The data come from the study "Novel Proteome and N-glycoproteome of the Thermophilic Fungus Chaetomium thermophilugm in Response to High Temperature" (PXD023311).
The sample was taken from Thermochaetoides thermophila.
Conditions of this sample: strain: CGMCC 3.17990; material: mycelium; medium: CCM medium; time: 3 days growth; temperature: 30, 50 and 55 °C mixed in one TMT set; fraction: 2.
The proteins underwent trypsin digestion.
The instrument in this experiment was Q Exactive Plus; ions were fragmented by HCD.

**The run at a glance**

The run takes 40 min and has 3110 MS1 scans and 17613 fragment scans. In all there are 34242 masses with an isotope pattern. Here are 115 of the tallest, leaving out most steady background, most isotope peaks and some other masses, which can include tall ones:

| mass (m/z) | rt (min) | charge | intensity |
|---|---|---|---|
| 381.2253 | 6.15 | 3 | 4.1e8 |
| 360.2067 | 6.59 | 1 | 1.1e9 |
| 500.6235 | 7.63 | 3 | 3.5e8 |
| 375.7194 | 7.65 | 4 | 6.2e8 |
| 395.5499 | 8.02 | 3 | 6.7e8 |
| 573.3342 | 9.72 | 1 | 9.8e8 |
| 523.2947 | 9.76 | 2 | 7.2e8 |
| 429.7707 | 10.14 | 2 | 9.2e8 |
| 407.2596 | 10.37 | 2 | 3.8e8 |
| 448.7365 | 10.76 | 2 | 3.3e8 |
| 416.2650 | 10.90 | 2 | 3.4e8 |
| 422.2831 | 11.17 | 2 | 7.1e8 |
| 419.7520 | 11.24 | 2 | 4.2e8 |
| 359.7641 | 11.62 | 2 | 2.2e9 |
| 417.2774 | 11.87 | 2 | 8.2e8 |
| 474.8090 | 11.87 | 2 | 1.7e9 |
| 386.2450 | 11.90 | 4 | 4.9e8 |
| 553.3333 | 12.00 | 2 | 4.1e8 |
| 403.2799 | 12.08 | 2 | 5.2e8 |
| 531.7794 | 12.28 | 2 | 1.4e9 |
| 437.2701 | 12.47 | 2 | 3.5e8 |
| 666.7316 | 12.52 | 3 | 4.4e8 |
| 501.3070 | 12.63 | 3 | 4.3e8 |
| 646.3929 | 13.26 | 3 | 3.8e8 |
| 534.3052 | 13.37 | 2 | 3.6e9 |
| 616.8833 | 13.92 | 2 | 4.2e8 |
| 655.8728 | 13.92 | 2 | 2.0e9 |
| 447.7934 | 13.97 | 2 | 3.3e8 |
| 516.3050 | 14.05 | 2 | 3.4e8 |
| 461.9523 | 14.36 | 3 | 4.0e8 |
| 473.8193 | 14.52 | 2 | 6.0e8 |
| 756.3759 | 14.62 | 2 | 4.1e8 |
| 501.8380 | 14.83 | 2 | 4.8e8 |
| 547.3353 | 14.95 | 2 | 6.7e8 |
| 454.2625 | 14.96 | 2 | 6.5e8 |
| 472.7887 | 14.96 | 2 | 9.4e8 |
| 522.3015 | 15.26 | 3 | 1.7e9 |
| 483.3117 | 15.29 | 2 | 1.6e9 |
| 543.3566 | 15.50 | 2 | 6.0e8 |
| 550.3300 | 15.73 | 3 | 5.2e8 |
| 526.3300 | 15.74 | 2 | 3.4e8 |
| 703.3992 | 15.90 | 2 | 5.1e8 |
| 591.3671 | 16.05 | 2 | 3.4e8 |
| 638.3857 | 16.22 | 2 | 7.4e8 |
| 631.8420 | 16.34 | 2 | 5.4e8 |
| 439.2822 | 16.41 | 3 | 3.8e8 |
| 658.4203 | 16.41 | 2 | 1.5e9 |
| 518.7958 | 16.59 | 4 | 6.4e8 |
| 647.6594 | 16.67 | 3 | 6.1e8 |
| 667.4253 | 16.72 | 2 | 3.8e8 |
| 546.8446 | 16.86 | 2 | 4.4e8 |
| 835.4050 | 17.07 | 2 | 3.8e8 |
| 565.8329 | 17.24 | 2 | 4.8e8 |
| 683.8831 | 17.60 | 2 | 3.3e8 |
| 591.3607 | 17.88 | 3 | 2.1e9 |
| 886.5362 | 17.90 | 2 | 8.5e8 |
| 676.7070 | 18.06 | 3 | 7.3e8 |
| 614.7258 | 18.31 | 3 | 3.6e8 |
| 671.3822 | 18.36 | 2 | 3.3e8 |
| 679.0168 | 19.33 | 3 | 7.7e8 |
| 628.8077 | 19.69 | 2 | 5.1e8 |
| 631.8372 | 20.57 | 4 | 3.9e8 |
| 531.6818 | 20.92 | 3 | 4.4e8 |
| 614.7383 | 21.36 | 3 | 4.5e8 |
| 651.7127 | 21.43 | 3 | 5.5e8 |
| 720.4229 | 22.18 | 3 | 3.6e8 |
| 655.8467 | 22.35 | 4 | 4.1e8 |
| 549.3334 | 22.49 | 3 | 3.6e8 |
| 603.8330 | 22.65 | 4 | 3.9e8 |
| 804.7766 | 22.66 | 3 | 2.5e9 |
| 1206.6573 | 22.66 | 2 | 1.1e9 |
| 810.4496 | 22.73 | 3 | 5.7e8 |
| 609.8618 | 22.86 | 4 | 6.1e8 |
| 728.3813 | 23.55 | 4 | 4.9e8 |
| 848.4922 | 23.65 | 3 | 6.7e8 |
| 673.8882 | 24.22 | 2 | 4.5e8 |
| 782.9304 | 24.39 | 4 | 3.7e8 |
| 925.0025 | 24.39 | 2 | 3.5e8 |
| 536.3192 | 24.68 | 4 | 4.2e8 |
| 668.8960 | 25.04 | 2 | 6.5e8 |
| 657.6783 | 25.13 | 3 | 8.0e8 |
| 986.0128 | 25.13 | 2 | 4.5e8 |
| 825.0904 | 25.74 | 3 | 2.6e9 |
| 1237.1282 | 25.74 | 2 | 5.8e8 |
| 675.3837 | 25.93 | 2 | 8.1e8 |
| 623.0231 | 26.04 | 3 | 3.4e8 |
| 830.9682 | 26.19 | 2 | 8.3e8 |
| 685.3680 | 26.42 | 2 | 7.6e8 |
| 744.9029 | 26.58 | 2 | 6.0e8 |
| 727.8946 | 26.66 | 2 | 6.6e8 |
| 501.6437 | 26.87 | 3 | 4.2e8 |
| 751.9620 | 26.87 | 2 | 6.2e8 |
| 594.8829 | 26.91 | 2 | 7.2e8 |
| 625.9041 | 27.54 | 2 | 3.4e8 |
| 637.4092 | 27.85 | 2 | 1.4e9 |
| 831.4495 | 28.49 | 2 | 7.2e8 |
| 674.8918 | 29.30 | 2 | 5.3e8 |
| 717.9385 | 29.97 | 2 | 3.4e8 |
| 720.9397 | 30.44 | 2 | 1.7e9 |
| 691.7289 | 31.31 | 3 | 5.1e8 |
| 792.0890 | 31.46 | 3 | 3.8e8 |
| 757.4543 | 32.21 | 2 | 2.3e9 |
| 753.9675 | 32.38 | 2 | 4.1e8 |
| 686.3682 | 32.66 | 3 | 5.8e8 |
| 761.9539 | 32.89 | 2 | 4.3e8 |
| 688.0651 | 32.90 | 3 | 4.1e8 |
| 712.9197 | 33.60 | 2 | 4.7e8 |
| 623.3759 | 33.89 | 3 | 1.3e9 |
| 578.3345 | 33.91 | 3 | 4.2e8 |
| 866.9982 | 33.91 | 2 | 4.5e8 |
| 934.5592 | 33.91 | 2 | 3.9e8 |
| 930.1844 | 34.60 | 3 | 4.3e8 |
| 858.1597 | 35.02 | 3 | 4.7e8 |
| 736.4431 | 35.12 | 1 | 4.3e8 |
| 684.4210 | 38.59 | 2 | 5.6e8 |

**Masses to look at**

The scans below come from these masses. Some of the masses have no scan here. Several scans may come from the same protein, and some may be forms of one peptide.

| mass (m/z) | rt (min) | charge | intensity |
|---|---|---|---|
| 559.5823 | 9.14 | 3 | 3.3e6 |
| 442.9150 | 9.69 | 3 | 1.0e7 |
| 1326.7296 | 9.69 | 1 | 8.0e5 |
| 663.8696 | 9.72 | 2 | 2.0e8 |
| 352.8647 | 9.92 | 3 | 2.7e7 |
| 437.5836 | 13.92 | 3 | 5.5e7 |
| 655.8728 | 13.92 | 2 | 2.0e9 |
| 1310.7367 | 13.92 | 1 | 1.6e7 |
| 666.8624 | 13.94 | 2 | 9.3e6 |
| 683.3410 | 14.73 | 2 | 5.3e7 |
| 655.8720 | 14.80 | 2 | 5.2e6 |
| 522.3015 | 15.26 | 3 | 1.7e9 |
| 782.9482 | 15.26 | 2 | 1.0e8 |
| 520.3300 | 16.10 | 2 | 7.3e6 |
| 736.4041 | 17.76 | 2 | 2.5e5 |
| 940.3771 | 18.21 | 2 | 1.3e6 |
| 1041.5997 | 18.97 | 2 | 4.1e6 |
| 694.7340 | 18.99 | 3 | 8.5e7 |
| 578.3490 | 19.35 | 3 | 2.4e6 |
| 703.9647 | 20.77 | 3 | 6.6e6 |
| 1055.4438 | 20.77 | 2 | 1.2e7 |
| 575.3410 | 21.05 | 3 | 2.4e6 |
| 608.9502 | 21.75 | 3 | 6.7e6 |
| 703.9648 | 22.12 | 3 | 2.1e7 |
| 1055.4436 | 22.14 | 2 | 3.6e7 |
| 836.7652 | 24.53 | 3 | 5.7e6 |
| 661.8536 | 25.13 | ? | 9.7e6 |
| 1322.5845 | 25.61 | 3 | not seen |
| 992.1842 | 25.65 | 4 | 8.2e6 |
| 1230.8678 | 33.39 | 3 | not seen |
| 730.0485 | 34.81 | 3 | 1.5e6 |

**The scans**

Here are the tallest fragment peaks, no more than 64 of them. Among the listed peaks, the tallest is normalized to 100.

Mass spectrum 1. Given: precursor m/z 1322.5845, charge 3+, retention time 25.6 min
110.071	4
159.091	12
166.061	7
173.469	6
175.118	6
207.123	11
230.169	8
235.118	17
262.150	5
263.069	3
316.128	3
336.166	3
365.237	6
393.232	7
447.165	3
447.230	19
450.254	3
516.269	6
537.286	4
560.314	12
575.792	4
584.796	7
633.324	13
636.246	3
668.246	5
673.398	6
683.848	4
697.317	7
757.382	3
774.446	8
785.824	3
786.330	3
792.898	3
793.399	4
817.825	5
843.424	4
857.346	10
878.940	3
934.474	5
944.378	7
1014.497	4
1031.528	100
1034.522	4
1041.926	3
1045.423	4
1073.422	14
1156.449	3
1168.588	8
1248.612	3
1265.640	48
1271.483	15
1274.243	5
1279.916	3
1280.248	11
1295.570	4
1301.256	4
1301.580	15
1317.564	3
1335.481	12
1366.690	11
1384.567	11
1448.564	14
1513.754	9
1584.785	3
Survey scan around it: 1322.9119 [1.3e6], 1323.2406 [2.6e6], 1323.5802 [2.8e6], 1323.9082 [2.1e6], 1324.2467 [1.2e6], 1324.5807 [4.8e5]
Candidate: (tmt)-YGSC(cam)C(cam)SEM(ox)DIWEANNM(ox)ATAFTPHPC(cam)TIIGQSR
Confidence: very likely, 90%
Protein: Glucanase (CTHT_0031000, G0S477, Chaetomium thermophilum)
Fragment annotation: 110.071 -> imm. H, 159.091 -> imm. W, 175.118 -> y1, 207.123 -> int PH-CO, 230.169 -> intact tag, 235.118 -> int PH, 262.150 -> y2, 263.069 -> int M(ox)D, 316.128 -> int WE, 336.166 -> int TPH, 365.237 -> a1, 393.232 -> b1, 447.165 -> int ANNM(ox), 447.230 -> y4, 450.254 -> b2, 516.269 -> y9++, 537.286 -> b3, 560.314 -> y5, 575.792 -> y10-H2O++, 584.796 -> y10++, 633.324 -> y11++, 673.398 -> y6, 683.848 -> y12++, 697.317 -> b4, 757.382 -> y13++, 774.446 -> y7, 792.898 -> y14++, 793.399 -> y14++ 13C, 843.424 -> y15++, 857.346 -> b5, 878.940 -> y16++, 934.474 -> y8, 944.378 -> b6, 1014.497 -> y9-NH3, 1031.528 -> y9, 1045.423 -> a7, 1073.422 -> b7, 1168.588 -> y10, 1248.612 -> y11-NH3, 1265.640 -> y11, 1271.483 -> b9-CH4SO, 1335.481 -> b9, 1366.690 -> y12, 1384.567 -> b10-CH4SO, 1448.564 -> b10, 1513.754 -> y13, 1584.785 -> y14

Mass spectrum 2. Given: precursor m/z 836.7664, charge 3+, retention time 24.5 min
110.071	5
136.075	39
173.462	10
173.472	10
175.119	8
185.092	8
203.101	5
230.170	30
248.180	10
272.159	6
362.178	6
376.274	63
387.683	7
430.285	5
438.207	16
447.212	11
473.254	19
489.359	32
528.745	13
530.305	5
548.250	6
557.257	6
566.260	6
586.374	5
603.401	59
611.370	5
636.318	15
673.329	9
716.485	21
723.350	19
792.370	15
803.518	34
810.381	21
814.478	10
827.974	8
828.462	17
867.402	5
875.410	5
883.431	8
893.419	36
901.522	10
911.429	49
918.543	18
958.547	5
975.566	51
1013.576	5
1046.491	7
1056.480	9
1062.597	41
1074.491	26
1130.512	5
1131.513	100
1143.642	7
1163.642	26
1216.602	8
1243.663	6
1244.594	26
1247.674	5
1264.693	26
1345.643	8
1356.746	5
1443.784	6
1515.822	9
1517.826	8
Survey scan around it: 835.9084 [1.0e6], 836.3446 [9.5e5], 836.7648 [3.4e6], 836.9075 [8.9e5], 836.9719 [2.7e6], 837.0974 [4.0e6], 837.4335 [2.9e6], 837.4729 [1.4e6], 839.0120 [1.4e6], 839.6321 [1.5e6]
Candidate: (tmt)-GADYSSTYGITTSGDSLNLK(tmt)
Confidence: near certain, 99%
Protein: Glucanase (CTHT_0031000, G0S477, Chaetomium thermophilum)
Fragment annotation: 136.075 -> imm. Y, 185.092 -> int TT-H2O, 203.101 -> int TT, 230.170 -> intact tag, 272.159 -> int GIT, 376.274 -> y1, 473.254 -> b3, 489.359 -> y2, 586.374 -> y3-NH3, 603.401 -> y3, 636.318 -> b4, 716.485 -> y4, 723.350 -> b5, 792.370 -> b6-H2O, 803.518 -> y5, 810.381 -> b6, 883.431 -> a7, 893.419 -> b7-H2O, 901.522 -> y6-NH3, 911.429 -> b7, 918.543 -> y6, 958.547 -> y7-NH3, 975.566 -> y7, 1046.491 -> a8, 1056.480 -> b8-H2O, 1062.597 -> y8, 1074.491 -> b8, 1131.513 -> b9, 1163.642 -> y9, 1216.602 -> a10, 1244.594 -> b10, 1247.674 -> y10-NH3, 1264.693 -> y10, 1345.643 -> b11

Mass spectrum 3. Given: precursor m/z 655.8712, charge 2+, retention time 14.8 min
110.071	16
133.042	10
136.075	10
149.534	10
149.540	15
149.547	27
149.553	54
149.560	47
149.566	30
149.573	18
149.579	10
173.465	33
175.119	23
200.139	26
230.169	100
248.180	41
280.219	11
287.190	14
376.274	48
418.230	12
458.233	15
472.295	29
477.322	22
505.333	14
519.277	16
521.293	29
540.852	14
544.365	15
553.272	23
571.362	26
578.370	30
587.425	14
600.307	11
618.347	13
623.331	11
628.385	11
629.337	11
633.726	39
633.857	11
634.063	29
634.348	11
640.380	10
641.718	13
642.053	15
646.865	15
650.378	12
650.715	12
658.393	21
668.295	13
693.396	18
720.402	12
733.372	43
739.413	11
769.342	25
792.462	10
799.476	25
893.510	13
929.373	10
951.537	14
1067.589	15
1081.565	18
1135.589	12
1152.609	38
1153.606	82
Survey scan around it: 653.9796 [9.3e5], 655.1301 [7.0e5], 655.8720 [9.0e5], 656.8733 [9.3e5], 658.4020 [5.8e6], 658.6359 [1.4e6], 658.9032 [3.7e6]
Candidate: (tmt)-GMTVDTTK(tmt)
Confidence: near certain, 99%
Protein: Glucanase (CTHT_0031000, G0S477, Chaetomium thermophilum)
Fragment annotation: 230.169 -> intact tag, 287.190 -> b1, 376.274 -> y1, 418.230 -> b2, 477.322 -> y2, 519.277 -> b3, 578.370 -> y3, 618.347 -> b4, 646.865 -> parent-H2O++, 693.396 -> y4, 733.372 -> b5, 792.462 -> y5, 893.510 -> y6

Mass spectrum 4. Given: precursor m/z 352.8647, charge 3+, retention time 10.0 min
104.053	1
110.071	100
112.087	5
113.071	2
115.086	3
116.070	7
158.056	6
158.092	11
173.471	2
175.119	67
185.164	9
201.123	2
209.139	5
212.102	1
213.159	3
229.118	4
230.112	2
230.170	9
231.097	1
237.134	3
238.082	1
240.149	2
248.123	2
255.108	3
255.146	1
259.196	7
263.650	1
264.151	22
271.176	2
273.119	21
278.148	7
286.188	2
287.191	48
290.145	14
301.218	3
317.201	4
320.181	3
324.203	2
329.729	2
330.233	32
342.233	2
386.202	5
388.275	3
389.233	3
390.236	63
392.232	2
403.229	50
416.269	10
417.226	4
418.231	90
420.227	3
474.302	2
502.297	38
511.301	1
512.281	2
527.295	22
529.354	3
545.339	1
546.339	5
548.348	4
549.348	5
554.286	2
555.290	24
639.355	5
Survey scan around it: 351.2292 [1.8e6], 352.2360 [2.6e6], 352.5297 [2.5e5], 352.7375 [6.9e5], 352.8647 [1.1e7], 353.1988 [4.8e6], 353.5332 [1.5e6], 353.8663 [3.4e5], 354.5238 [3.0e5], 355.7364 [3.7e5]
Candidate: (tmt)-GMHVIDR
Confidence: near certain, 99%
Protein: Inosine/uridine-preferring nucleoside hydrolase domain-containing protein (CTHT_0060110, G0SEY2, Chaetomium thermophilum)
Fragment annotation: 104.053 -> imm. M, 110.071 -> imm. H, 112.087 -> imm. R-NH3, 158.092 -> y1-NH3, 175.119 -> y1, 185.164 -> int VI-CO, 201.123 -> int ID-CO, 209.139 -> int HV-CO, 213.159 -> int VI, 229.118 -> int ID, 230.170 -> intact tag, 237.134 -> int HV, 259.196 -> a1, 273.119 -> y2-NH3, 278.148 -> b3++, 287.191 -> b1, 290.145 -> y2, 320.181 -> y5++, 386.202 -> y3-NH3, 390.236 -> a2, 403.229 -> y3, 418.231 -> b2, 502.297 -> y4, 527.295 -> a3, 555.290 -> b3, 639.355 -> y5

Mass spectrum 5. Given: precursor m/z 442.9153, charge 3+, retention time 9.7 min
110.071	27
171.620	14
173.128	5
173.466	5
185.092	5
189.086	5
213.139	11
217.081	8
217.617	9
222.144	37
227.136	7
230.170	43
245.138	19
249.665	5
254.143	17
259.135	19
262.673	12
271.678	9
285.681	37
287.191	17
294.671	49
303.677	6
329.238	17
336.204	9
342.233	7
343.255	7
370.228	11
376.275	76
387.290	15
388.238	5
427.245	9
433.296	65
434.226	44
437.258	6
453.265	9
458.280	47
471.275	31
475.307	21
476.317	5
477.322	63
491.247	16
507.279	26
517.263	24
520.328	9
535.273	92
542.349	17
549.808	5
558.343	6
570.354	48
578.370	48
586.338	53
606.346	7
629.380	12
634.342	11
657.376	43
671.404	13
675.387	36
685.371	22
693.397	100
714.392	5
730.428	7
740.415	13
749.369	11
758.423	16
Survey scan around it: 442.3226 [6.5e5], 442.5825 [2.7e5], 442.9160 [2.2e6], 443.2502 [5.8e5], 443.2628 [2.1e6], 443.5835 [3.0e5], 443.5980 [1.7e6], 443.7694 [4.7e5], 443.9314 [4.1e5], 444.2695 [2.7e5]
Relative to scan 3, this peptide measures about 16.00 Da heavier. Shared peaks include that scan's b1, y1, y2, y3 and y4. Moved by the same mass: scan 3's b2 to 434.226, b3 to 535.273, b4 to 634.342, b5 to 749.369.
Candidate: (tmt)-GM(ox)TVDTTK(tmt)
Confidence: near certain, 99%
Protein: Glucanase (CTHT_0031000, G0S477, Chaetomium thermophilum)
Fragment annotation: 230.170 -> intact tag, 287.191 -> b1, 370.228 -> b2-CH4SO, 376.275 -> y1, 434.226 -> b2, 471.275 -> b3-CH4SO, 477.322 -> y2, 507.279 -> a3, 517.263 -> b3-H2O, 535.273 -> b3, 578.370 -> y3, 606.346 -> a4, 634.342 -> b4, 675.387 -> y4-H2O, 685.371 -> b5-CH4SO, 693.397 -> y4, 749.369 -> b5

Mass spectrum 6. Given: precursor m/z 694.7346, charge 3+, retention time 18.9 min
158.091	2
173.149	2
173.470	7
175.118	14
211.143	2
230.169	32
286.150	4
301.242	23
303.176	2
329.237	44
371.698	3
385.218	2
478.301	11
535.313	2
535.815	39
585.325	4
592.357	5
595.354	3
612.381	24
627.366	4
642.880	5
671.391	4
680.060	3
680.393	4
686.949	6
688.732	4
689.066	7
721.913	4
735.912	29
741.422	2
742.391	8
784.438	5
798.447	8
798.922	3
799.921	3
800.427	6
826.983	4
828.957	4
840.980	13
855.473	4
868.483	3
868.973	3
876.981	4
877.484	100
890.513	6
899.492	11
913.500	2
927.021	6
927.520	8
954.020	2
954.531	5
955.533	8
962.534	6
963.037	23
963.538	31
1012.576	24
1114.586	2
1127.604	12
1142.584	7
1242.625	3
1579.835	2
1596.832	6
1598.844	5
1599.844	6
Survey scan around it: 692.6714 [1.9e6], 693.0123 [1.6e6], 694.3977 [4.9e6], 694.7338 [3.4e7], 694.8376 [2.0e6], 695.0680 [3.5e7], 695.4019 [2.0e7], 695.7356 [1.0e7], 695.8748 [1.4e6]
Candidate: (tmt)-VPGK(tmt)DDITGEPLVQR
Confidence: near certain, 99%
Protein: Adenylate kinase (ADK1, G0RY15, Chaetomium thermophilum)
Fragment annotation: 158.091 -> y1-NH3, 175.118 -> y1, 211.143 -> int PL, 230.169 -> intact tag, 286.150 -> y2-NH3, 301.242 -> a1, 303.176 -> y2, 329.237 -> b1, 385.218 -> y3-NH3, 478.301 -> b5++, 535.815 -> b6++, 585.325 -> y14+++, 592.357 -> b7++, 595.354 -> y5-NH3, 612.381 -> y5, 627.366 -> int PGK(tmt)D, 642.880 -> b8++, 671.391 -> b9++, 688.732 -> parent-H2O+++, 689.066 -> parent-NH3+++, 735.912 -> b10++, 741.422 -> y6, 742.391 -> int PGK(tmt)DD, 784.438 -> b11++, 798.447 -> y7, 828.957 -> y13++, 840.980 -> b12++, 855.473 -> int PGK(tmt)DDI, 868.483 -> y14-H2O++, 868.973 -> y14-NH3++, 877.484 -> y14++, 890.513 -> b13++, 899.492 -> y8, 1012.576 -> y9, 1127.604 -> y10, 1242.625 -> y11

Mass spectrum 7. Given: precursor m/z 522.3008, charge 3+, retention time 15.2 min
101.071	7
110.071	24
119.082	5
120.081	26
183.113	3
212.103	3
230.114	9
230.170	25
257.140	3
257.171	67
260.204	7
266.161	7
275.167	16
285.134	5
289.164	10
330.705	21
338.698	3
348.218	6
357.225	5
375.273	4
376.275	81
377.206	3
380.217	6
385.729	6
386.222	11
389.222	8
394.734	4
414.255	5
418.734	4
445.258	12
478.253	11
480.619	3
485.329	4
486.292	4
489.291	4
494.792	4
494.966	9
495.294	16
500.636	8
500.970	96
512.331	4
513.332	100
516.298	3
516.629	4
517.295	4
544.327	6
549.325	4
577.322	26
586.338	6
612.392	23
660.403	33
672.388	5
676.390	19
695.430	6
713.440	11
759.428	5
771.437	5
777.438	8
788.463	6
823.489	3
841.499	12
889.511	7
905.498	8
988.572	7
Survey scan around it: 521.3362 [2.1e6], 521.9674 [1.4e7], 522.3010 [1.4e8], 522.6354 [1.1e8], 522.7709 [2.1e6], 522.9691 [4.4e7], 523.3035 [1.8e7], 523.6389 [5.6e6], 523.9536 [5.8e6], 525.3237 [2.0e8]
Candidate: (tmt)-M(ox)TVVTQFHK(tmt)
Confidence: near certain, 99%
Protein: Glucanase (CTHT_0031000, G0S477, Chaetomium thermophilum)
Fragment annotation: 101.071 -> imm. Q, 110.071 -> imm. H, 120.081 -> imm. F, 212.103 -> int TQ-H2O, 230.114 -> int TQ, 230.170 -> intact tag, 257.140 -> int FH-CO, 257.171 -> y2++, 285.134 -> int FH, 330.705 -> y3++, 376.275 -> y1, 377.206 -> b1, 386.222 -> y4-NH3++, 394.734 -> y4++, 414.255 -> b2-CH4SO, 445.258 -> y5++, 478.253 -> b2, 494.792 -> y6++, 500.970 -> parent-CH4SO+++, 513.332 -> y2, 516.298 -> parent-H2O+++, 516.629 -> parent-NH3+++, 544.327 -> y7++, 549.325 -> a3, 577.322 -> b3, 586.338 -> y8-NH3++, 612.392 -> b4-CH4SO, 660.403 -> y3, 676.390 -> b4, 713.440 -> b5-CH4SO, 759.428 -> b5-H2O, 771.437 -> y4-NH3, 777.438 -> b5, 788.463 -> y4, 841.499 -> b6-CH4SO, 889.511 -> y5, 905.498 -> b6, 988.572 -> y6

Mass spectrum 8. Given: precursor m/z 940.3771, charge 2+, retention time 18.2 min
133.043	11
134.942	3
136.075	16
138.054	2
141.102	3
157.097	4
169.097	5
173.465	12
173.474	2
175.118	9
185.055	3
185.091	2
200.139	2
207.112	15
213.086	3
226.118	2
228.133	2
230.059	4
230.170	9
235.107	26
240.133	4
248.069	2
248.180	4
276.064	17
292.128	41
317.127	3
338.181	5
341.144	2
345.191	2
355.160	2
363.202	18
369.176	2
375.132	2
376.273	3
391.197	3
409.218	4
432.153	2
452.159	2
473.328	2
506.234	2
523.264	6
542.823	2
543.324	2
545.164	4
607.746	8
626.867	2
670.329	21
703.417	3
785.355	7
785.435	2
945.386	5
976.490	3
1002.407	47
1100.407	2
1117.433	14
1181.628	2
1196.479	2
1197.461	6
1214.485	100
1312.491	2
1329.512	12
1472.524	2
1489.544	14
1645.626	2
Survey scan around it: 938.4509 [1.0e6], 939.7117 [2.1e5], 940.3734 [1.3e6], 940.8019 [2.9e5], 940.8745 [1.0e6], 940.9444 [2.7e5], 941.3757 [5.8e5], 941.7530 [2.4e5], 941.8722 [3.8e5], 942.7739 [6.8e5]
Candidate: YAGVC(cam)DPDGC(cam)DFNAYR
Confidence: very likely, 90%
Protein: Glucanase (CTHT_0031000, G0S477, Chaetomium thermophilum)
Fragment annotation: 133.043 -> imm. C(cam), 136.075 -> imm. Y, 157.097 -> int GV, 175.118 -> y1, 185.091 -> int DP-CO, 207.112 -> a2, 213.086 -> int DP, 228.133 -> int AGV, 235.107 -> b2, 248.069 -> int C(cam)D-CO, 276.064 -> int C(cam)D, 292.128 -> b3, 317.127 -> int GVC(cam), 338.181 -> y2, 363.202 -> a4, 375.132 -> int VC(cam)D, 391.197 -> b4, 409.218 -> y3, 432.153 -> int GVC(cam)D, 506.234 -> y4-NH3, 523.264 -> y4, 545.164 -> int PDGC(cam)D, 607.746 -> y10++, 670.329 -> y5, 785.355 -> y6, 945.386 -> y7, 1002.407 -> y8, 1100.407 -> y9-NH3, 1117.433 -> y9, 1196.479 -> y10-H2O, 1197.461 -> y10-NH3, 1214.485 -> y10, 1312.491 -> y11-NH3, 1329.512 -> y11, 1472.524 -> y12-NH3, 1489.544 -> y12, 1645.626 -> y14

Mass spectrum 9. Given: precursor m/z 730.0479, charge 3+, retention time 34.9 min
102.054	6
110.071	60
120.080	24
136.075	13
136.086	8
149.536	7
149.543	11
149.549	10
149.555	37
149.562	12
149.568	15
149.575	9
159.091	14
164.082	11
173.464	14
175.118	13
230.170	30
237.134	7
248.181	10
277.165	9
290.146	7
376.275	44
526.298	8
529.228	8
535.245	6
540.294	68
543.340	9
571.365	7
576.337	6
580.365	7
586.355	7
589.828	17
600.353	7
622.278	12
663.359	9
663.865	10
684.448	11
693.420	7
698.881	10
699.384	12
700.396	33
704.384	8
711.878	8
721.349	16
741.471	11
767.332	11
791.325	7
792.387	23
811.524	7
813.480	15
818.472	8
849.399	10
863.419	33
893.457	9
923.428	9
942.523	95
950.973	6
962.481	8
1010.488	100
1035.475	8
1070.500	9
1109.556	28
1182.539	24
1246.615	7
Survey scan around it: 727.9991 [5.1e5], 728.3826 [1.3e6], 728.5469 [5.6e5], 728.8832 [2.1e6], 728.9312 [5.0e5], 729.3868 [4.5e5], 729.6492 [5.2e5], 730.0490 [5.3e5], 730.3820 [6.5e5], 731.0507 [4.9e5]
Candidate: (tmt)-VWANIEHVFAAVSGESSR
Confidence: near certain, 99%
Protein: Enzyme regulator-like protein (CTHT_0010000, G0S0H1, Chaetomium thermophilum)
Fragment annotation: 102.054 -> imm. E, 110.071 -> imm. H, 120.080 -> imm. F, 159.091 -> imm. W, 175.118 -> y1, 230.170 -> intact tag, 237.134 -> int HV, 535.245 -> y5, 540.294 -> b7++, 586.355 -> b3, 589.828 -> b8++, 622.278 -> y6, 663.359 -> b9++, 663.865 -> b9++ 13C, 698.881 -> b10++, 699.384 -> b10++ 13C, 700.396 -> b4, 721.349 -> y7, 792.387 -> y8, 813.480 -> b5, 863.419 -> y9, 942.523 -> b6, 1010.488 -> y10, 1109.556 -> y11, 1246.615 -> y12

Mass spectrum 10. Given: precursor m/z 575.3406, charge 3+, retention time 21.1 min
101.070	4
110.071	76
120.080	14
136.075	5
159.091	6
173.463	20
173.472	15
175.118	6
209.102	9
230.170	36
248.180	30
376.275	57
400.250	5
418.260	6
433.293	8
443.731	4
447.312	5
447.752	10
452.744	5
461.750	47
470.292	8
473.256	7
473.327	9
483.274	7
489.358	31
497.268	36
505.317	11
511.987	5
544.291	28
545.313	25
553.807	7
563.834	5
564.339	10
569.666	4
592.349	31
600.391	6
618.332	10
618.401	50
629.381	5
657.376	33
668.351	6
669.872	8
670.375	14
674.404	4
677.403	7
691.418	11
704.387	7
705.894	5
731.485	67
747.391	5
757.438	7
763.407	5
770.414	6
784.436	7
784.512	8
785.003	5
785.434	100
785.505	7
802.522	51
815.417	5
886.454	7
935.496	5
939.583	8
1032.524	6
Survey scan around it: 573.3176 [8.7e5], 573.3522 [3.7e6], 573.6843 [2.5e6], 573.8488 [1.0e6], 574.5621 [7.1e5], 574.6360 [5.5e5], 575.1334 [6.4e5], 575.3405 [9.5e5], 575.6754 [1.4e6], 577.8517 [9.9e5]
Candidate: (tmt)-N(deam)QALQHAIELK(tmt)
Confidence: likely, 70%
Other candidates: (tmt)-NQ(deam)ALQHAIELK(tmt) [long shot, 25%]
Protein: Adenylate kinase (ADK1, G0RY15, Chaetomium thermophilum)
Fragment annotation (first sequence): 101.070 -> imm. Q, 110.071 -> imm. H, 209.102 -> int HA, 230.170 -> intact tag, 376.275 -> y1, 452.744 -> b6-H2O++, 461.750 -> b6++, 470.292 -> y6++, 473.256 -> b2, 489.358 -> y2, 497.268 -> b7++, 544.291 -> b3, 553.807 -> b8++, 569.666 -> parent-NH3+++, 600.391 -> y3-H2O, 618.332 -> b9++, 618.401 -> y3, 629.381 -> a4, 657.376 -> b4, 731.485 -> y4, 757.438 -> a5, 784.512 -> y5-H2O, 785.434 -> b5, 802.522 -> y5, 939.583 -> y6

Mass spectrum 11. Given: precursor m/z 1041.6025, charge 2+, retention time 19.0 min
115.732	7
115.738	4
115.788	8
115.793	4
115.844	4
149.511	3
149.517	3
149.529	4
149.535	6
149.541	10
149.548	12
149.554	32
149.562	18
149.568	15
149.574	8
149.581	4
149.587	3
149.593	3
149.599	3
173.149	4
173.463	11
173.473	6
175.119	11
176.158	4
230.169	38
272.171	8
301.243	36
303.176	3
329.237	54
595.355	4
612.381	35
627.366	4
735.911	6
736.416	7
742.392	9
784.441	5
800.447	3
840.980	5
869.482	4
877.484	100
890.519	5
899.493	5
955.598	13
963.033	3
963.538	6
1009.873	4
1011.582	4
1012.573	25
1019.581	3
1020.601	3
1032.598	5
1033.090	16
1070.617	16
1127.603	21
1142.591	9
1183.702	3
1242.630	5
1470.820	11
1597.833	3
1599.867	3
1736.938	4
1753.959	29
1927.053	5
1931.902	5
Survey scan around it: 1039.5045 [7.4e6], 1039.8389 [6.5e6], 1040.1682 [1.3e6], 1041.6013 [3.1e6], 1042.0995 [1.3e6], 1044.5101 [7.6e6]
Same neutral mass as scan 6, in a different charge state and at about the same time. The peaks in common include that scan's y1, y2, y5, y8, y9, y10, y11 and y14++.
Candidate: (tmt)-VPGK(tmt)DDITGEPLVQR
Confidence: near certain, 99%
Protein: Adenylate kinase (ADK1, G0RY15, Chaetomium thermophilum)
Fragment annotation: 175.119 -> y1, 230.169 -> intact tag, 301.243 -> a1, 303.176 -> y2, 329.237 -> b1, 595.355 -> y5-NH3, 612.381 -> y5, 627.366 -> int PGK(tmt)D, 735.911 -> b10++, 736.416 -> b10++ 13C, 742.392 -> int PGK(tmt)DD, 784.441 -> b11++, 800.447 -> y12++, 840.980 -> b12++, 877.484 -> y14++, 890.519 -> b13++, 899.493 -> y8, 955.598 -> b5, 1012.573 -> y9, 1032.598 -> parent-H2O++, 1033.090 -> parent-NH3++, 1070.617 -> b6, 1127.603 -> y10, 1183.702 -> b7, 1242.630 -> y11, 1470.820 -> b10, 1736.938 -> y14-NH3, 1753.959 -> y14

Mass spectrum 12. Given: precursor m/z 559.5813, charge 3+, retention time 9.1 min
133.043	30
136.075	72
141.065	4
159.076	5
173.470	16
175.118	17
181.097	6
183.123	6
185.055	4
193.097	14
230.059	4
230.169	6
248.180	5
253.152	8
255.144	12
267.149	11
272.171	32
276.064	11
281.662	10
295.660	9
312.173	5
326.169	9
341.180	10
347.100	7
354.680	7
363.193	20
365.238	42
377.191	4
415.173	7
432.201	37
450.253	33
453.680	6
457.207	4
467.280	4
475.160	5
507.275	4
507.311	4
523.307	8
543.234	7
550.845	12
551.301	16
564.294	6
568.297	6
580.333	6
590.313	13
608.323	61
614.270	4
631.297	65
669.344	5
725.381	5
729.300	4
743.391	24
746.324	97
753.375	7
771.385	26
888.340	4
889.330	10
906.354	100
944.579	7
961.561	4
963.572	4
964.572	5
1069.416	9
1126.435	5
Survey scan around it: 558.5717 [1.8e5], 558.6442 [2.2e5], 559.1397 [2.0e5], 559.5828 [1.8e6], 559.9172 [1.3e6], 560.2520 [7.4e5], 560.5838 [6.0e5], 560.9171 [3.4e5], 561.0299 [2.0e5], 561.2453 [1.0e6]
Candidate: (tmt)-YGTGYC(cam)DAQC(cam)PR
Confidence: near certain, 99%
Protein: Glucanase (CTHT_0031000, G0S477, Chaetomium thermophilum)
Fragment annotation: 133.043 -> imm. C(cam), 136.075 -> imm. Y, 141.065 -> int GT-H2O, 159.076 -> int GT, 175.118 -> y1, 230.169 -> intact tag, 255.144 -> y2-NH3, 272.171 -> y2, 276.064 -> int C(cam)D, 347.100 -> int C(cam)DA, 365.238 -> a1, 415.173 -> y3-NH3, 432.201 -> y3, 450.253 -> b2, 453.680 -> y7++, 475.160 -> int C(cam)DAQ, 523.307 -> a3, 543.234 -> y4-NH3, 551.301 -> b3, 590.313 -> b4-H2O, 608.323 -> b4, 614.270 -> y5-NH3, 631.297 -> y5, 729.300 -> y6-NH3, 743.391 -> a5, 746.324 -> y6, 753.375 -> b5-H2O, 771.385 -> b5, 888.340 -> y7-H2O, 889.330 -> y7-NH3, 906.354 -> y7, 1069.416 -> y8, 1126.435 -> y9

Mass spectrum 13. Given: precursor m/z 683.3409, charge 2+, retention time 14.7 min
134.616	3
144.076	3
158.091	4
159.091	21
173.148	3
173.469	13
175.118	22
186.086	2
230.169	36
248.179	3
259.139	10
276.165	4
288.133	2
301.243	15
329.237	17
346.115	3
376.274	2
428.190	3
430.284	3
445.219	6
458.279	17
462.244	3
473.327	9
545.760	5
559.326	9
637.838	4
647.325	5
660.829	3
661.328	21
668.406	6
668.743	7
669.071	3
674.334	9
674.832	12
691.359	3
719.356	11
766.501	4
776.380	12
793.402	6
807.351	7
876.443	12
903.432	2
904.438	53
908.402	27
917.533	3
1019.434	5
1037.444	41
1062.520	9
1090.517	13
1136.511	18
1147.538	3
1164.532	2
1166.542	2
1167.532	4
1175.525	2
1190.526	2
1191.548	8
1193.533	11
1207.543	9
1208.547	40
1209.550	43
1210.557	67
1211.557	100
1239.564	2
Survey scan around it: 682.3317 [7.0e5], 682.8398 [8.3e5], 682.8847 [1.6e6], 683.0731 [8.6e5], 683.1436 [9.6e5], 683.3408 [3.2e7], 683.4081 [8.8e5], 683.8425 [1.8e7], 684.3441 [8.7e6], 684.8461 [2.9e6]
Candidate: (tmt)-VETC(cam)GQWTR
Confidence: near certain, 99%
Protein: Inosine/uridine-preferring nucleoside hydrolase domain-containing protein (CTHT_0060110, G0SEY2, Chaetomium thermophilum)
Fragment annotation: 158.091 -> y1-NH3, 159.091 -> imm. W, 175.118 -> y1, 186.086 -> int GQ, 230.169 -> intact tag, 259.139 -> y2-NH3, 276.165 -> y2, 288.133 -> int WT, 301.243 -> a1, 329.237 -> b1, 346.115 -> int C(cam)GQ, 430.284 -> a2, 445.219 -> y3-NH3, 458.279 -> b2, 462.244 -> y3, 559.326 -> b3, 647.325 -> y5, 674.334 -> parent-H2O++, 674.832 -> parent-NH3++, 691.359 -> a4, 719.356 -> b4, 776.380 -> b5, 807.351 -> y6, 876.443 -> a6, 904.438 -> b6, 908.402 -> y7, 1019.434 -> y8-H2O, 1037.444 -> y8, 1062.520 -> a7, 1090.517 -> b7, 1191.548 -> b8

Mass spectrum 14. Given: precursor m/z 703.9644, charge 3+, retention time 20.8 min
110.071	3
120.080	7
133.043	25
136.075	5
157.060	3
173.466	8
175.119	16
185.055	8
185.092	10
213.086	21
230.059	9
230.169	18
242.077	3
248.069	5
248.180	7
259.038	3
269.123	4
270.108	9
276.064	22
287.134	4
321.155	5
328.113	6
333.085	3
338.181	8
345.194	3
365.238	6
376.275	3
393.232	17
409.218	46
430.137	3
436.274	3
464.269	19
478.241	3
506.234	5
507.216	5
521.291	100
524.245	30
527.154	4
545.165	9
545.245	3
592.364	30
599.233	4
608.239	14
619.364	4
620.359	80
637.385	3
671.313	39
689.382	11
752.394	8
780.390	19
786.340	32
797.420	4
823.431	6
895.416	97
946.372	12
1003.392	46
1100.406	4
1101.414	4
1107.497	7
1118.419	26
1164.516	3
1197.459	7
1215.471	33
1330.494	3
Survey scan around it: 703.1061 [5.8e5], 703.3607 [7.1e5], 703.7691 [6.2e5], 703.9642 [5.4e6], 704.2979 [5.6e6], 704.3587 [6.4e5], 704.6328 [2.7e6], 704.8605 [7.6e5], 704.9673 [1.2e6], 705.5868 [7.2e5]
Compared with scan 8, this peptide measures about 230.13 Da heavier. Recurring here: that scan's y1, y2 and y3.
Candidate: (tmt)-YAGVC(cam)DPDGC(cam)DFN(deam)AYR
Confidence: near certain, 99%
Protein: Glucanase (CTHT_0031000, G0S477, Chaetomium thermophilum)
Fragment annotation: 120.080 -> imm. F, 133.043 -> imm. C(cam), 136.075 -> imm. Y, 175.119 -> y1, 185.092 -> int DP-CO, 213.086 -> int DP, 230.169 -> intact tag, 248.069 -> int C(cam)D-CO, 270.108 -> int PDG, 276.064 -> int C(cam)D, 321.155 -> y2-NH3, 328.113 -> int DPD, 333.085 -> int DGC(cam), 338.181 -> y2, 365.238 -> a1, 393.232 -> b1, 409.218 -> y3, 430.137 -> int PDGC(cam), 436.274 -> a2, 464.269 -> b2, 506.234 -> y4-H2O, 507.216 -> y4-NH3, 521.291 -> b3, 524.245 -> y4, 545.165 -> int PDGC(cam)D, 592.364 -> a4, 599.233 -> y10-H2O++, 608.239 -> y10++, 620.359 -> b4, 671.313 -> y5, 752.394 -> a5, 780.390 -> b5, 786.340 -> y6, 895.416 -> b6, 946.372 -> y7, 1003.392 -> y8, 1100.406 -> y9-H2O, 1101.414 -> y9-H2O 13C, 1107.497 -> b8, 1118.419 -> y9, 1164.516 -> b9, 1197.459 -> y10-H2O, 1215.471 -> y10, 1330.494 -> y11

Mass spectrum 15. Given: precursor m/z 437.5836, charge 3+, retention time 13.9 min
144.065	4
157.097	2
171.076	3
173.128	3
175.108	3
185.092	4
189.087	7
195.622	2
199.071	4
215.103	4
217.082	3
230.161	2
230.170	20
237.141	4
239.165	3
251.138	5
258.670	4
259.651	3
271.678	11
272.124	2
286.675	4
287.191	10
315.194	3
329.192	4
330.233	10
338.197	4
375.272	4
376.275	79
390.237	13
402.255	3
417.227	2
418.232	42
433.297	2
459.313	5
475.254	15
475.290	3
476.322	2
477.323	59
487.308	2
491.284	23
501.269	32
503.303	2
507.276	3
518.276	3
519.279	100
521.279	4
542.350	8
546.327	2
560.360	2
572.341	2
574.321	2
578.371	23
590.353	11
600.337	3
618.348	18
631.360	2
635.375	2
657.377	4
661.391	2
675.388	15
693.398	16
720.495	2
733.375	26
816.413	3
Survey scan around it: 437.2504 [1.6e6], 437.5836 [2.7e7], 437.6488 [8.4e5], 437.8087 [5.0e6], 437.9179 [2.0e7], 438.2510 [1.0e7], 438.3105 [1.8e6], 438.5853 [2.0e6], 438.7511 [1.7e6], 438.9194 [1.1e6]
The same neutral mass as scan 3, at another charge. The peaks in common include that scan's b2, b3, b4, b5, y1, y2, y3 and y4.
Candidate: (tmt)-GMTVDTTK(tmt)
Confidence: near certain, 99%
Protein: Glucanase (CTHT_0031000, G0S477, Chaetomium thermophilum)
Fragment annotation: 189.087 -> int DT-CO, 199.071 -> int DT-H2O, 215.103 -> int VD, 217.082 -> int DT, 230.161 -> y2-H2O++, 230.170 -> intact tag, 239.165 -> y2++, 287.191 -> b1, 338.197 -> y4-H2O++, 376.275 -> y1, 390.237 -> a2, 418.232 -> b2, 459.313 -> y2-H2O, 477.323 -> y2, 491.284 -> a3, 501.269 -> b3-H2O, 519.279 -> b3, 560.360 -> y3-H2O, 578.371 -> y3, 590.353 -> a4, 600.337 -> b4-H2O, 618.348 -> b4, 675.388 -> y4-H2O, 693.398 -> y4, 733.375 -> b5, 816.413 -> b6-H2O

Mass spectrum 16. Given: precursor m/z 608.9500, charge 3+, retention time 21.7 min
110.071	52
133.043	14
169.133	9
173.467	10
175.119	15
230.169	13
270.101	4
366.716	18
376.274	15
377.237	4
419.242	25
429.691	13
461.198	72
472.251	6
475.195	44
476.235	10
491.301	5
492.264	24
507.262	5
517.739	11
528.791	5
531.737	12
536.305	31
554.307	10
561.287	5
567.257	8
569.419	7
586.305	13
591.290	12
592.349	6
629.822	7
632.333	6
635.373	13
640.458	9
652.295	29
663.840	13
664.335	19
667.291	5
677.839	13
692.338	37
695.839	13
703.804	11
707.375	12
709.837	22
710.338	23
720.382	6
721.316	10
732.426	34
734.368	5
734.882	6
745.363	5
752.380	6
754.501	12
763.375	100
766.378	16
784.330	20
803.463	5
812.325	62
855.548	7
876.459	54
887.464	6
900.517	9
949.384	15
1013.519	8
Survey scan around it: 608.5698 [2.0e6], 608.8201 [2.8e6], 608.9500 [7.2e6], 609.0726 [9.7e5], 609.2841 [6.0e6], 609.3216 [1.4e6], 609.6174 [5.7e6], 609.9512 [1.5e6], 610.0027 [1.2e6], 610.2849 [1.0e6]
Candidate: (tmt)-FN(deam)C(cam)C(cam)HLATGDMLR
Confidence: near certain, 99%
Protein: Adenylate kinase (ADK1, G0RY15, Chaetomium thermophilum)
Fragment annotation: 110.071 -> imm. H, 133.043 -> imm. C(cam), 175.119 -> y1, 230.169 -> intact tag, 377.237 -> b1, 419.242 -> y3, 475.195 -> b5++, 492.264 -> b2, 507.262 -> y9++, 531.737 -> b6++, 567.257 -> b7++, 591.290 -> y5, 652.295 -> b3, 667.291 -> y11++, 692.338 -> y6, 703.804 -> b10++, 745.363 -> y7-H2O, 763.375 -> y7, 784.330 -> a4, 812.325 -> b4, 876.459 -> y8, 949.384 -> b5, 1013.519 -> y9

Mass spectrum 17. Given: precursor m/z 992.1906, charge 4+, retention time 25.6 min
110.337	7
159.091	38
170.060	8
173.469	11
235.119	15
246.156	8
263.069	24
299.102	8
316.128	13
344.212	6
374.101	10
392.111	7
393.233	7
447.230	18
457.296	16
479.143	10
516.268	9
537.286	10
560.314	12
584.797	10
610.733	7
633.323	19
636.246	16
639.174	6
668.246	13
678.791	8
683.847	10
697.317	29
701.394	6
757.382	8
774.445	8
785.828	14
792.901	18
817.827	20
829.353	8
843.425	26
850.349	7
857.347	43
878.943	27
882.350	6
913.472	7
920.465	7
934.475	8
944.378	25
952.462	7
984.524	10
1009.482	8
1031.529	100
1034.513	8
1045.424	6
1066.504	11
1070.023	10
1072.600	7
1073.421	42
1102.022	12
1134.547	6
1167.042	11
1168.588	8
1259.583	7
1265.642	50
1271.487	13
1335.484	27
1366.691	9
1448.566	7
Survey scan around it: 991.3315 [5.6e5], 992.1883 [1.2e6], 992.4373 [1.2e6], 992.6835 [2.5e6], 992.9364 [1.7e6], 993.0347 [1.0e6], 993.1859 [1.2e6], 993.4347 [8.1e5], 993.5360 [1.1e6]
Same neutral mass as scan 1, at another charge and at about the same time. The peaks in common include that scan's y11, y11++, y12, y12++, y13++, y14++, y15++ and y16++.
Candidate: (tmt)-YGSC(cam)C(cam)SEM(ox)DIWEANNM(ox)ATAFTPHPC(cam)TIIGQSR
Confidence: very likely, 90%
Protein: Glucanase (CTHT_0031000, G0S477, Chaetomium thermophilum)
Fragment annotation: 159.091 -> imm. W, 235.119 -> int PH, 263.069 -> int M(ox)D, 316.128 -> int WE, 374.101 -> int EM(ox)D-H2O, 392.111 -> int EM(ox)D, 393.233 -> b1, 447.230 -> y4, 479.143 -> int SEM(ox)D, 516.268 -> y9++, 537.286 -> b3, 560.314 -> y5, 584.797 -> y10++, 633.323 -> y11++, 683.847 -> y12++, 697.317 -> b4, 757.382 -> y13++, 774.445 -> y7, 792.901 -> y14++, 829.353 -> a5, 843.425 -> y15++, 857.347 -> b5, 878.943 -> y16++, 920.465 -> y17-CH4SO++, 934.475 -> y8, 944.378 -> b6, 952.462 -> y17++, 1009.482 -> y18++, 1031.529 -> y9, 1045.424 -> a7, 1066.504 -> y19++, 1070.023 -> y20-CH4SO++, 1073.421 -> b7, 1102.022 -> y20++, 1168.588 -> y10, 1259.583 -> y22++, 1265.642 -> y11, 1271.487 -> b9-CH4SO, 1335.484 -> b9, 1366.691 -> y12, 1448.566 -> b10

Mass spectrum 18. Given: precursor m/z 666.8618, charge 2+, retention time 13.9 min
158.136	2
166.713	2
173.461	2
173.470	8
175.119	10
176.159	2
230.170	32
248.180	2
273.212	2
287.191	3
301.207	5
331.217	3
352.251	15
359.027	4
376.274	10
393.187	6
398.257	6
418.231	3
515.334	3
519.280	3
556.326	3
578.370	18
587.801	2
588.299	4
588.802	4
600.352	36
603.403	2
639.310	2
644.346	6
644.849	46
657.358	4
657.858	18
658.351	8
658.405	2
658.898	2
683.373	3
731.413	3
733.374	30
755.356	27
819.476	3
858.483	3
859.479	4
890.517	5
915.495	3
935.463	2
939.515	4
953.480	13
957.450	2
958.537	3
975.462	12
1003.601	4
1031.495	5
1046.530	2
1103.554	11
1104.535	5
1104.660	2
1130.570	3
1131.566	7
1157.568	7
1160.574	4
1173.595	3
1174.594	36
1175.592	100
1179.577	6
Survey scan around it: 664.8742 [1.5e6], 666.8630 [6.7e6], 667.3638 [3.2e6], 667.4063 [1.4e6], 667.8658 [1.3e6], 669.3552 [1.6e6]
Candidate: (tmt)-GMTVDTTK(tmt) and a sodium ion in place of a proton (+21.982 Da), position not fixed by the fragments
Confidence: toss-up, 45%
Other candidates: anything else [toss-up, 55%]
Protein: Glucanase (CTHT_0031000, G0S477, Chaetomium thermophilum), if the peptide is right
Fragment annotation: 230.170 -> intact tag, 287.191 -> b1, 376.274 -> y1, 418.231 -> b2, 519.280 -> b3, 578.370 -> y3, 657.858 -> parent-H2O++, 658.351 -> parent-NH3++, 755.356 -> b5, 915.495 -> y6, 957.450 -> b7, 1046.530 -> y7

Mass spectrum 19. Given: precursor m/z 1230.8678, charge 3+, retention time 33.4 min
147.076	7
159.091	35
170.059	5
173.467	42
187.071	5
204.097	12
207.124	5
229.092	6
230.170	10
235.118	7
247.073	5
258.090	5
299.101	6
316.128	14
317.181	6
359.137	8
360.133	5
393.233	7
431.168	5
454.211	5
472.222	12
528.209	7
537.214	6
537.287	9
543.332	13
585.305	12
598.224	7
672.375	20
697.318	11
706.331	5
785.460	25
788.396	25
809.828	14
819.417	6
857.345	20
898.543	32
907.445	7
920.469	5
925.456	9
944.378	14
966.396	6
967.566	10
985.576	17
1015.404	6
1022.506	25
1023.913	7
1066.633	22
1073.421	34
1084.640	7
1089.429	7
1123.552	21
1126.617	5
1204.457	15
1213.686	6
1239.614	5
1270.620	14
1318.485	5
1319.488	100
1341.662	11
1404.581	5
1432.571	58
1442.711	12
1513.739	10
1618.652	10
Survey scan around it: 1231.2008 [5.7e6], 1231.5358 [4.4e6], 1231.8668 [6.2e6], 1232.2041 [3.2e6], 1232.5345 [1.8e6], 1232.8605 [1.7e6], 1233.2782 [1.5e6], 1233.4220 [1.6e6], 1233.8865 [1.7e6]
Compared with scan 1, the neutral mass is about 275.15 Da lighter. The peaks in common include scan 1's b1, b3, b4, b5, b6 and b7.
Candidate: (tmt)-YGSC(cam)C(cam)SEMDIWEANNMATAFTPHPC(cam)TIIGQ
Confidence: near certain, 99%
Protein: Glucanase (CTHT_0031000, G0S477, Chaetomium thermophilum)
Fragment annotation: 147.076 -> y1, 159.091 -> imm. W, 187.071 -> y2-NH3, 204.097 -> y2, 207.124 -> int PH-CO, 229.092 -> int NN, 230.170 -> intact tag, 235.118 -> int PH, 247.073 -> int MD, 258.090 -> int PC(cam), 316.128 -> int WE, 317.181 -> y3, 359.137 -> int PC(cam)T, 360.133 -> int NNM, 393.233 -> b1, 431.168 -> int ANNM, 472.222 -> int PC(cam)TI, 537.287 -> b3, 585.305 -> int PC(cam)TII, 697.318 -> b4, 706.331 -> int PHPC(cam)TI, 788.396 -> y7, 857.345 -> b5, 907.445 -> y8-H2O, 925.456 -> y8, 944.378 -> b6, 1022.506 -> y9, 1073.421 -> b7, 1123.552 -> y10, 1204.457 -> b8, 1270.620 -> y11, 1319.488 -> b9, 1341.662 -> y12, 1404.581 -> a10, 1432.571 -> b10, 1442.711 -> y13, 1513.739 -> y14, 1618.652 -> b11

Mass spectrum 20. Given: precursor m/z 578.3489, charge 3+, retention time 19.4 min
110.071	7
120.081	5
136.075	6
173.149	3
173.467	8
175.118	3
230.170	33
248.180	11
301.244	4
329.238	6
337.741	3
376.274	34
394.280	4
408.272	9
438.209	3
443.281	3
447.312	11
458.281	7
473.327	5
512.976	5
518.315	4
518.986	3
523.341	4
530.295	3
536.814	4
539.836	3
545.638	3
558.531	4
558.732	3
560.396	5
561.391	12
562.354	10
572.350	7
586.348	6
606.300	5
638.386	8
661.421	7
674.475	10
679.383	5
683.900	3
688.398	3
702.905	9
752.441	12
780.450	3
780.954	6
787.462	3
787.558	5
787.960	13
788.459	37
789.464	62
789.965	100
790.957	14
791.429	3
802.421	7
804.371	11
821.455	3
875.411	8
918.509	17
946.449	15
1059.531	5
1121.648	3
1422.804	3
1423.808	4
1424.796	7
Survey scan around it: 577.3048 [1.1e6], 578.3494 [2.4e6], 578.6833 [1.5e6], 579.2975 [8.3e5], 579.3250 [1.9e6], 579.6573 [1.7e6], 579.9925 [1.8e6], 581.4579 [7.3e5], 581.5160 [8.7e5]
Candidate: (tmt)-VEK(tmt)PC(cam)VWK(tmt)
Confidence: near certain, 99%
Protein: tRNA-intron lyase (CTHT_0069270, G0SHA1, Chaetomium thermophilum)
Fragment annotation: 230.170 -> intact tag, 301.244 -> a1, 329.238 -> b1, 376.274 -> y1, 408.272 -> b3++, 458.281 -> b2, 536.814 -> b5++, 562.354 -> y2, 572.350 -> parent-H2O+++, 586.348 -> b6++, 638.386 -> y6++, 661.421 -> y3, 679.383 -> b7++, 702.905 -> y7++, 821.455 -> y4, 918.509 -> y5

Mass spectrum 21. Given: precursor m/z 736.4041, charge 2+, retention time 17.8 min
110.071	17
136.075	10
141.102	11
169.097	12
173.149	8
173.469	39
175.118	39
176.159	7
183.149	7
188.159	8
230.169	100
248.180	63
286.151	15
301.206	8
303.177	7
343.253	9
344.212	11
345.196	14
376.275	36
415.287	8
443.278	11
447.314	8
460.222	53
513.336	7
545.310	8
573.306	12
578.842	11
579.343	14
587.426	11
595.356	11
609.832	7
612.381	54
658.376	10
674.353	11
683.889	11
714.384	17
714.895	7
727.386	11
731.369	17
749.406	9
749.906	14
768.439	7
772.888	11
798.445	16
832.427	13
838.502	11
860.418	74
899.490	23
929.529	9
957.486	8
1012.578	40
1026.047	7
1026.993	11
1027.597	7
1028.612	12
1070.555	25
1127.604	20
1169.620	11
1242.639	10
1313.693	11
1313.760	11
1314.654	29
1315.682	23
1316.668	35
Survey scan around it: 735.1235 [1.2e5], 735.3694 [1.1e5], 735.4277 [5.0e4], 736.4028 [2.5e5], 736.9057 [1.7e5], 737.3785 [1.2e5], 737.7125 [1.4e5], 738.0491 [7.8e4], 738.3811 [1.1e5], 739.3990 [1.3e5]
Relative to scan 6, this peptide measures about 610.39 Da lighter. The peaks in common include scan 6's y1, y2, y5, y7, y8, y9 and y10.
Candidate: (tmt)-DDITGEPLVQR
Confidence: very likely, 90%
Protein: Adenylate kinase (ADK1, G0RY15, Chaetomium thermophilum)
Fragment annotation: 175.118 -> y1, 230.169 -> intact tag, 286.151 -> y2-NH3, 303.177 -> y2, 345.196 -> b1, 460.222 -> b2, 545.310 -> a3, 573.306 -> b3, 595.356 -> y5-NH3, 612.381 -> y5, 674.353 -> b4, 731.369 -> b5, 798.445 -> y7, 832.427 -> a6, 860.418 -> b6, 899.490 -> y8, 1012.578 -> y9, 1070.555 -> b8, 1127.604 -> y10, 1169.620 -> b9

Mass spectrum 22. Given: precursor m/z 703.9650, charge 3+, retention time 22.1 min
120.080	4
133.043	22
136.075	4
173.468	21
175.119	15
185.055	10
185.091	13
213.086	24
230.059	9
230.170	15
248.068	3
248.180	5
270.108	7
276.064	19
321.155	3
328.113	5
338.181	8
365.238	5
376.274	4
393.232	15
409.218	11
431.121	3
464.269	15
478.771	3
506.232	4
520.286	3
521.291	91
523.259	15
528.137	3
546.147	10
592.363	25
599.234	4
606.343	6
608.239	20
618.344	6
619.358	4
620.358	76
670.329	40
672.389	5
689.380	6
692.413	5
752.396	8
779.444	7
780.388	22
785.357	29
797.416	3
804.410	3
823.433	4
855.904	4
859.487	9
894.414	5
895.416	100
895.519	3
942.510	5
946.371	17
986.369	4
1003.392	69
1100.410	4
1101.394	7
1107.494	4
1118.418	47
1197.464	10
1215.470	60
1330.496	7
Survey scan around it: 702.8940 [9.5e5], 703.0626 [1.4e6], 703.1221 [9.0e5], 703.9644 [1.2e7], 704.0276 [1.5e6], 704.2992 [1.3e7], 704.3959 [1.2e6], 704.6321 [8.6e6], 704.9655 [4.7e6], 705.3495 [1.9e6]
Candidate: unassigned

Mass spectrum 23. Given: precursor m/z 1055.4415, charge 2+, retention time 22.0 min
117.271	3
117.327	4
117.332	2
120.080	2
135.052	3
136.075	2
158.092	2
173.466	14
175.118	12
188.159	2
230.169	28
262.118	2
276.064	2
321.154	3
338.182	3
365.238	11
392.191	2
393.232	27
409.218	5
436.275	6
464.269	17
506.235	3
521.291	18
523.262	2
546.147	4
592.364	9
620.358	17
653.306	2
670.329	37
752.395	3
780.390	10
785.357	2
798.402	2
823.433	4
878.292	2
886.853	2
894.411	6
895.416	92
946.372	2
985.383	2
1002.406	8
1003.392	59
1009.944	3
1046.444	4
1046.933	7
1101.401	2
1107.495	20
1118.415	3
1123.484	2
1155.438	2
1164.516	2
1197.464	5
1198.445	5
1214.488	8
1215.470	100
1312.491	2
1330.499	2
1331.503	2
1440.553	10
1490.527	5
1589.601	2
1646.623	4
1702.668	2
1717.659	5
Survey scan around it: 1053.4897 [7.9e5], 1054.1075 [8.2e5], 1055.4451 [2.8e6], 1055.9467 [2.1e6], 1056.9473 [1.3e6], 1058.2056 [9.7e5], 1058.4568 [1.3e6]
Candidate: unknown

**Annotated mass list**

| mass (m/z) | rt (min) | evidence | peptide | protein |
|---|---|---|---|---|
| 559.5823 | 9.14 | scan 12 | (tmt)-YGTGYC(cam)DAQC(cam)PR | Glucanase (G0S477) |
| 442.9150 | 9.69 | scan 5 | (tmt)-GM(ox)TVDTTK(tmt) | Glucanase (G0S477) |
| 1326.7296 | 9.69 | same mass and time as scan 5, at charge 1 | (tmt)-GM(ox)TVDTTK(tmt) | Glucanase (G0S477) |
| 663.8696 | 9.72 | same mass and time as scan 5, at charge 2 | (tmt)-GM(ox)TVDTTK(tmt) | Glucanase (G0S477) |
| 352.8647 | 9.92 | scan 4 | (tmt)-GMHVIDR | Inosine/uridine-preferring nucleoside hydrolase domain-containing protein (G0SEY2) |
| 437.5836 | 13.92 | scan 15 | (tmt)-GMTVDTTK(tmt) | Glucanase (G0S477) |
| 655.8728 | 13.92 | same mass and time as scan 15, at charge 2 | (tmt)-GMTVDTTK(tmt) | Glucanase (G0S477) |
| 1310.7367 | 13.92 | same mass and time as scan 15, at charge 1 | (tmt)-GMTVDTTK(tmt) | Glucanase (G0S477) |
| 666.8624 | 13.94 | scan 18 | (tmt)-GMTVDTTK(tmt), carrying a sodium ion in place of a proton (+21.982 Da) at an undetermined site (only a guess) | Glucanase (G0S477), if the peptide is right |
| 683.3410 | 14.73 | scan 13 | (tmt)-VETC(cam)GQWTR | Inosine/uridine-preferring nucleoside hydrolase domain-containing protein (G0SEY2) |
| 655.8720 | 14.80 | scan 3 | (tmt)-GMTVDTTK(tmt) | Glucanase (G0S477) |
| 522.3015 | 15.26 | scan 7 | (tmt)-M(ox)TVVTQFHK(tmt) | Glucanase (G0S477) |
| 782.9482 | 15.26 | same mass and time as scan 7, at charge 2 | (tmt)-M(ox)TVVTQFHK(tmt) | Glucanase (G0S477) |
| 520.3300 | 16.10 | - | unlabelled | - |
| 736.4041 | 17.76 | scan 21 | (tmt)-DDITGEPLVQR | ADK1 |
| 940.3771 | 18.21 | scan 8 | YAGVC(cam)DPDGC(cam)DFNAYR | Glucanase (G0S477) |
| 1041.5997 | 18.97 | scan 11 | (tmt)-VPGK(tmt)DDITGEPLVQR | ADK1 |
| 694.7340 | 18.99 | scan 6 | (tmt)-VPGK(tmt)DDITGEPLVQR | ADK1 |
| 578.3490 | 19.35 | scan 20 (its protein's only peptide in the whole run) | (tmt)-VEK(tmt)PC(cam)VWK(tmt) | tRNA-intron lyase (G0SHA1) (rests on one peptide) |
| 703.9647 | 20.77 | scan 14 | (tmt)-YAGVC(cam)DPDGC(cam)DFN(deam)AYR | Glucanase (G0S477) |
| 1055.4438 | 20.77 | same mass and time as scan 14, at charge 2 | (tmt)-YAGVC(cam)DPDGC(cam)DFN(deam)AYR | Glucanase (G0S477) |
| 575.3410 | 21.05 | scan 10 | (tmt)-N(deam)QALQHAIELK(tmt) (site uncertain) | ADK1 |
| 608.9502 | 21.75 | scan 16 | (tmt)-FN(deam)C(cam)C(cam)HLATGDMLR | ADK1 |
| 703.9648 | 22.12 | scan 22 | unlabelled | - |
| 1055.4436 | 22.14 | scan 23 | unlabelled | - |
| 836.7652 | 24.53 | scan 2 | (tmt)-GADYSSTYGITTSGDSLNLK(tmt) | Glucanase (G0S477) |
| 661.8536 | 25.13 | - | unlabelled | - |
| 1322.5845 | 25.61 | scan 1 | (tmt)-YGSC(cam)C(cam)SEM(ox)DIWEANNM(ox)ATAFTPHPC(cam)TIIGQSR | Glucanase (G0S477) |
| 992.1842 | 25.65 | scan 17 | (tmt)-YGSC(cam)C(cam)SEM(ox)DIWEANNM(ox)ATAFTPHPC(cam)TIIGQSR | Glucanase (G0S477) |
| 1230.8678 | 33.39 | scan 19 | (tmt)-YGSC(cam)C(cam)SEMDIWEANNMATAFTPHPC(cam)TIIGQ | Glucanase (G0S477) |
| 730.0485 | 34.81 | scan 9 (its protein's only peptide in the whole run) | (tmt)-VWANIEHVFAAVSGESSR | Enzyme regulator-like protein (G0S0H1) (rests on one peptide) |

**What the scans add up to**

- Scans 1, 2, 3, 5, 7, 8, 12, 14, 15, 17 and 19: 7 peptides of Glucanase (CTHT_0031000, G0S477, Chaetomium thermophilum). These scans cover residues 93-112, 186-197, 225-256, 271-286, 296-303 and 305-313 of its 530 residues. Scan 18 may belong here too.
- Scans 4 and 13: 2 peptides of Inosine/uridine-preferring nucleoside hydrolase domain-containing protein (CTHT_0060110, G0SEY2, Chaetomium thermophilum). These scans cover residues 352-367 of its 434 residues.
- Scans 6, 10, 11, 16 and 21: 4 peptides of Adenylate kinase (ADK1, G0RY15, Chaetomium thermophilum). These scans cover residues 67-79, 148-158 and 190-204 of its 274 residues.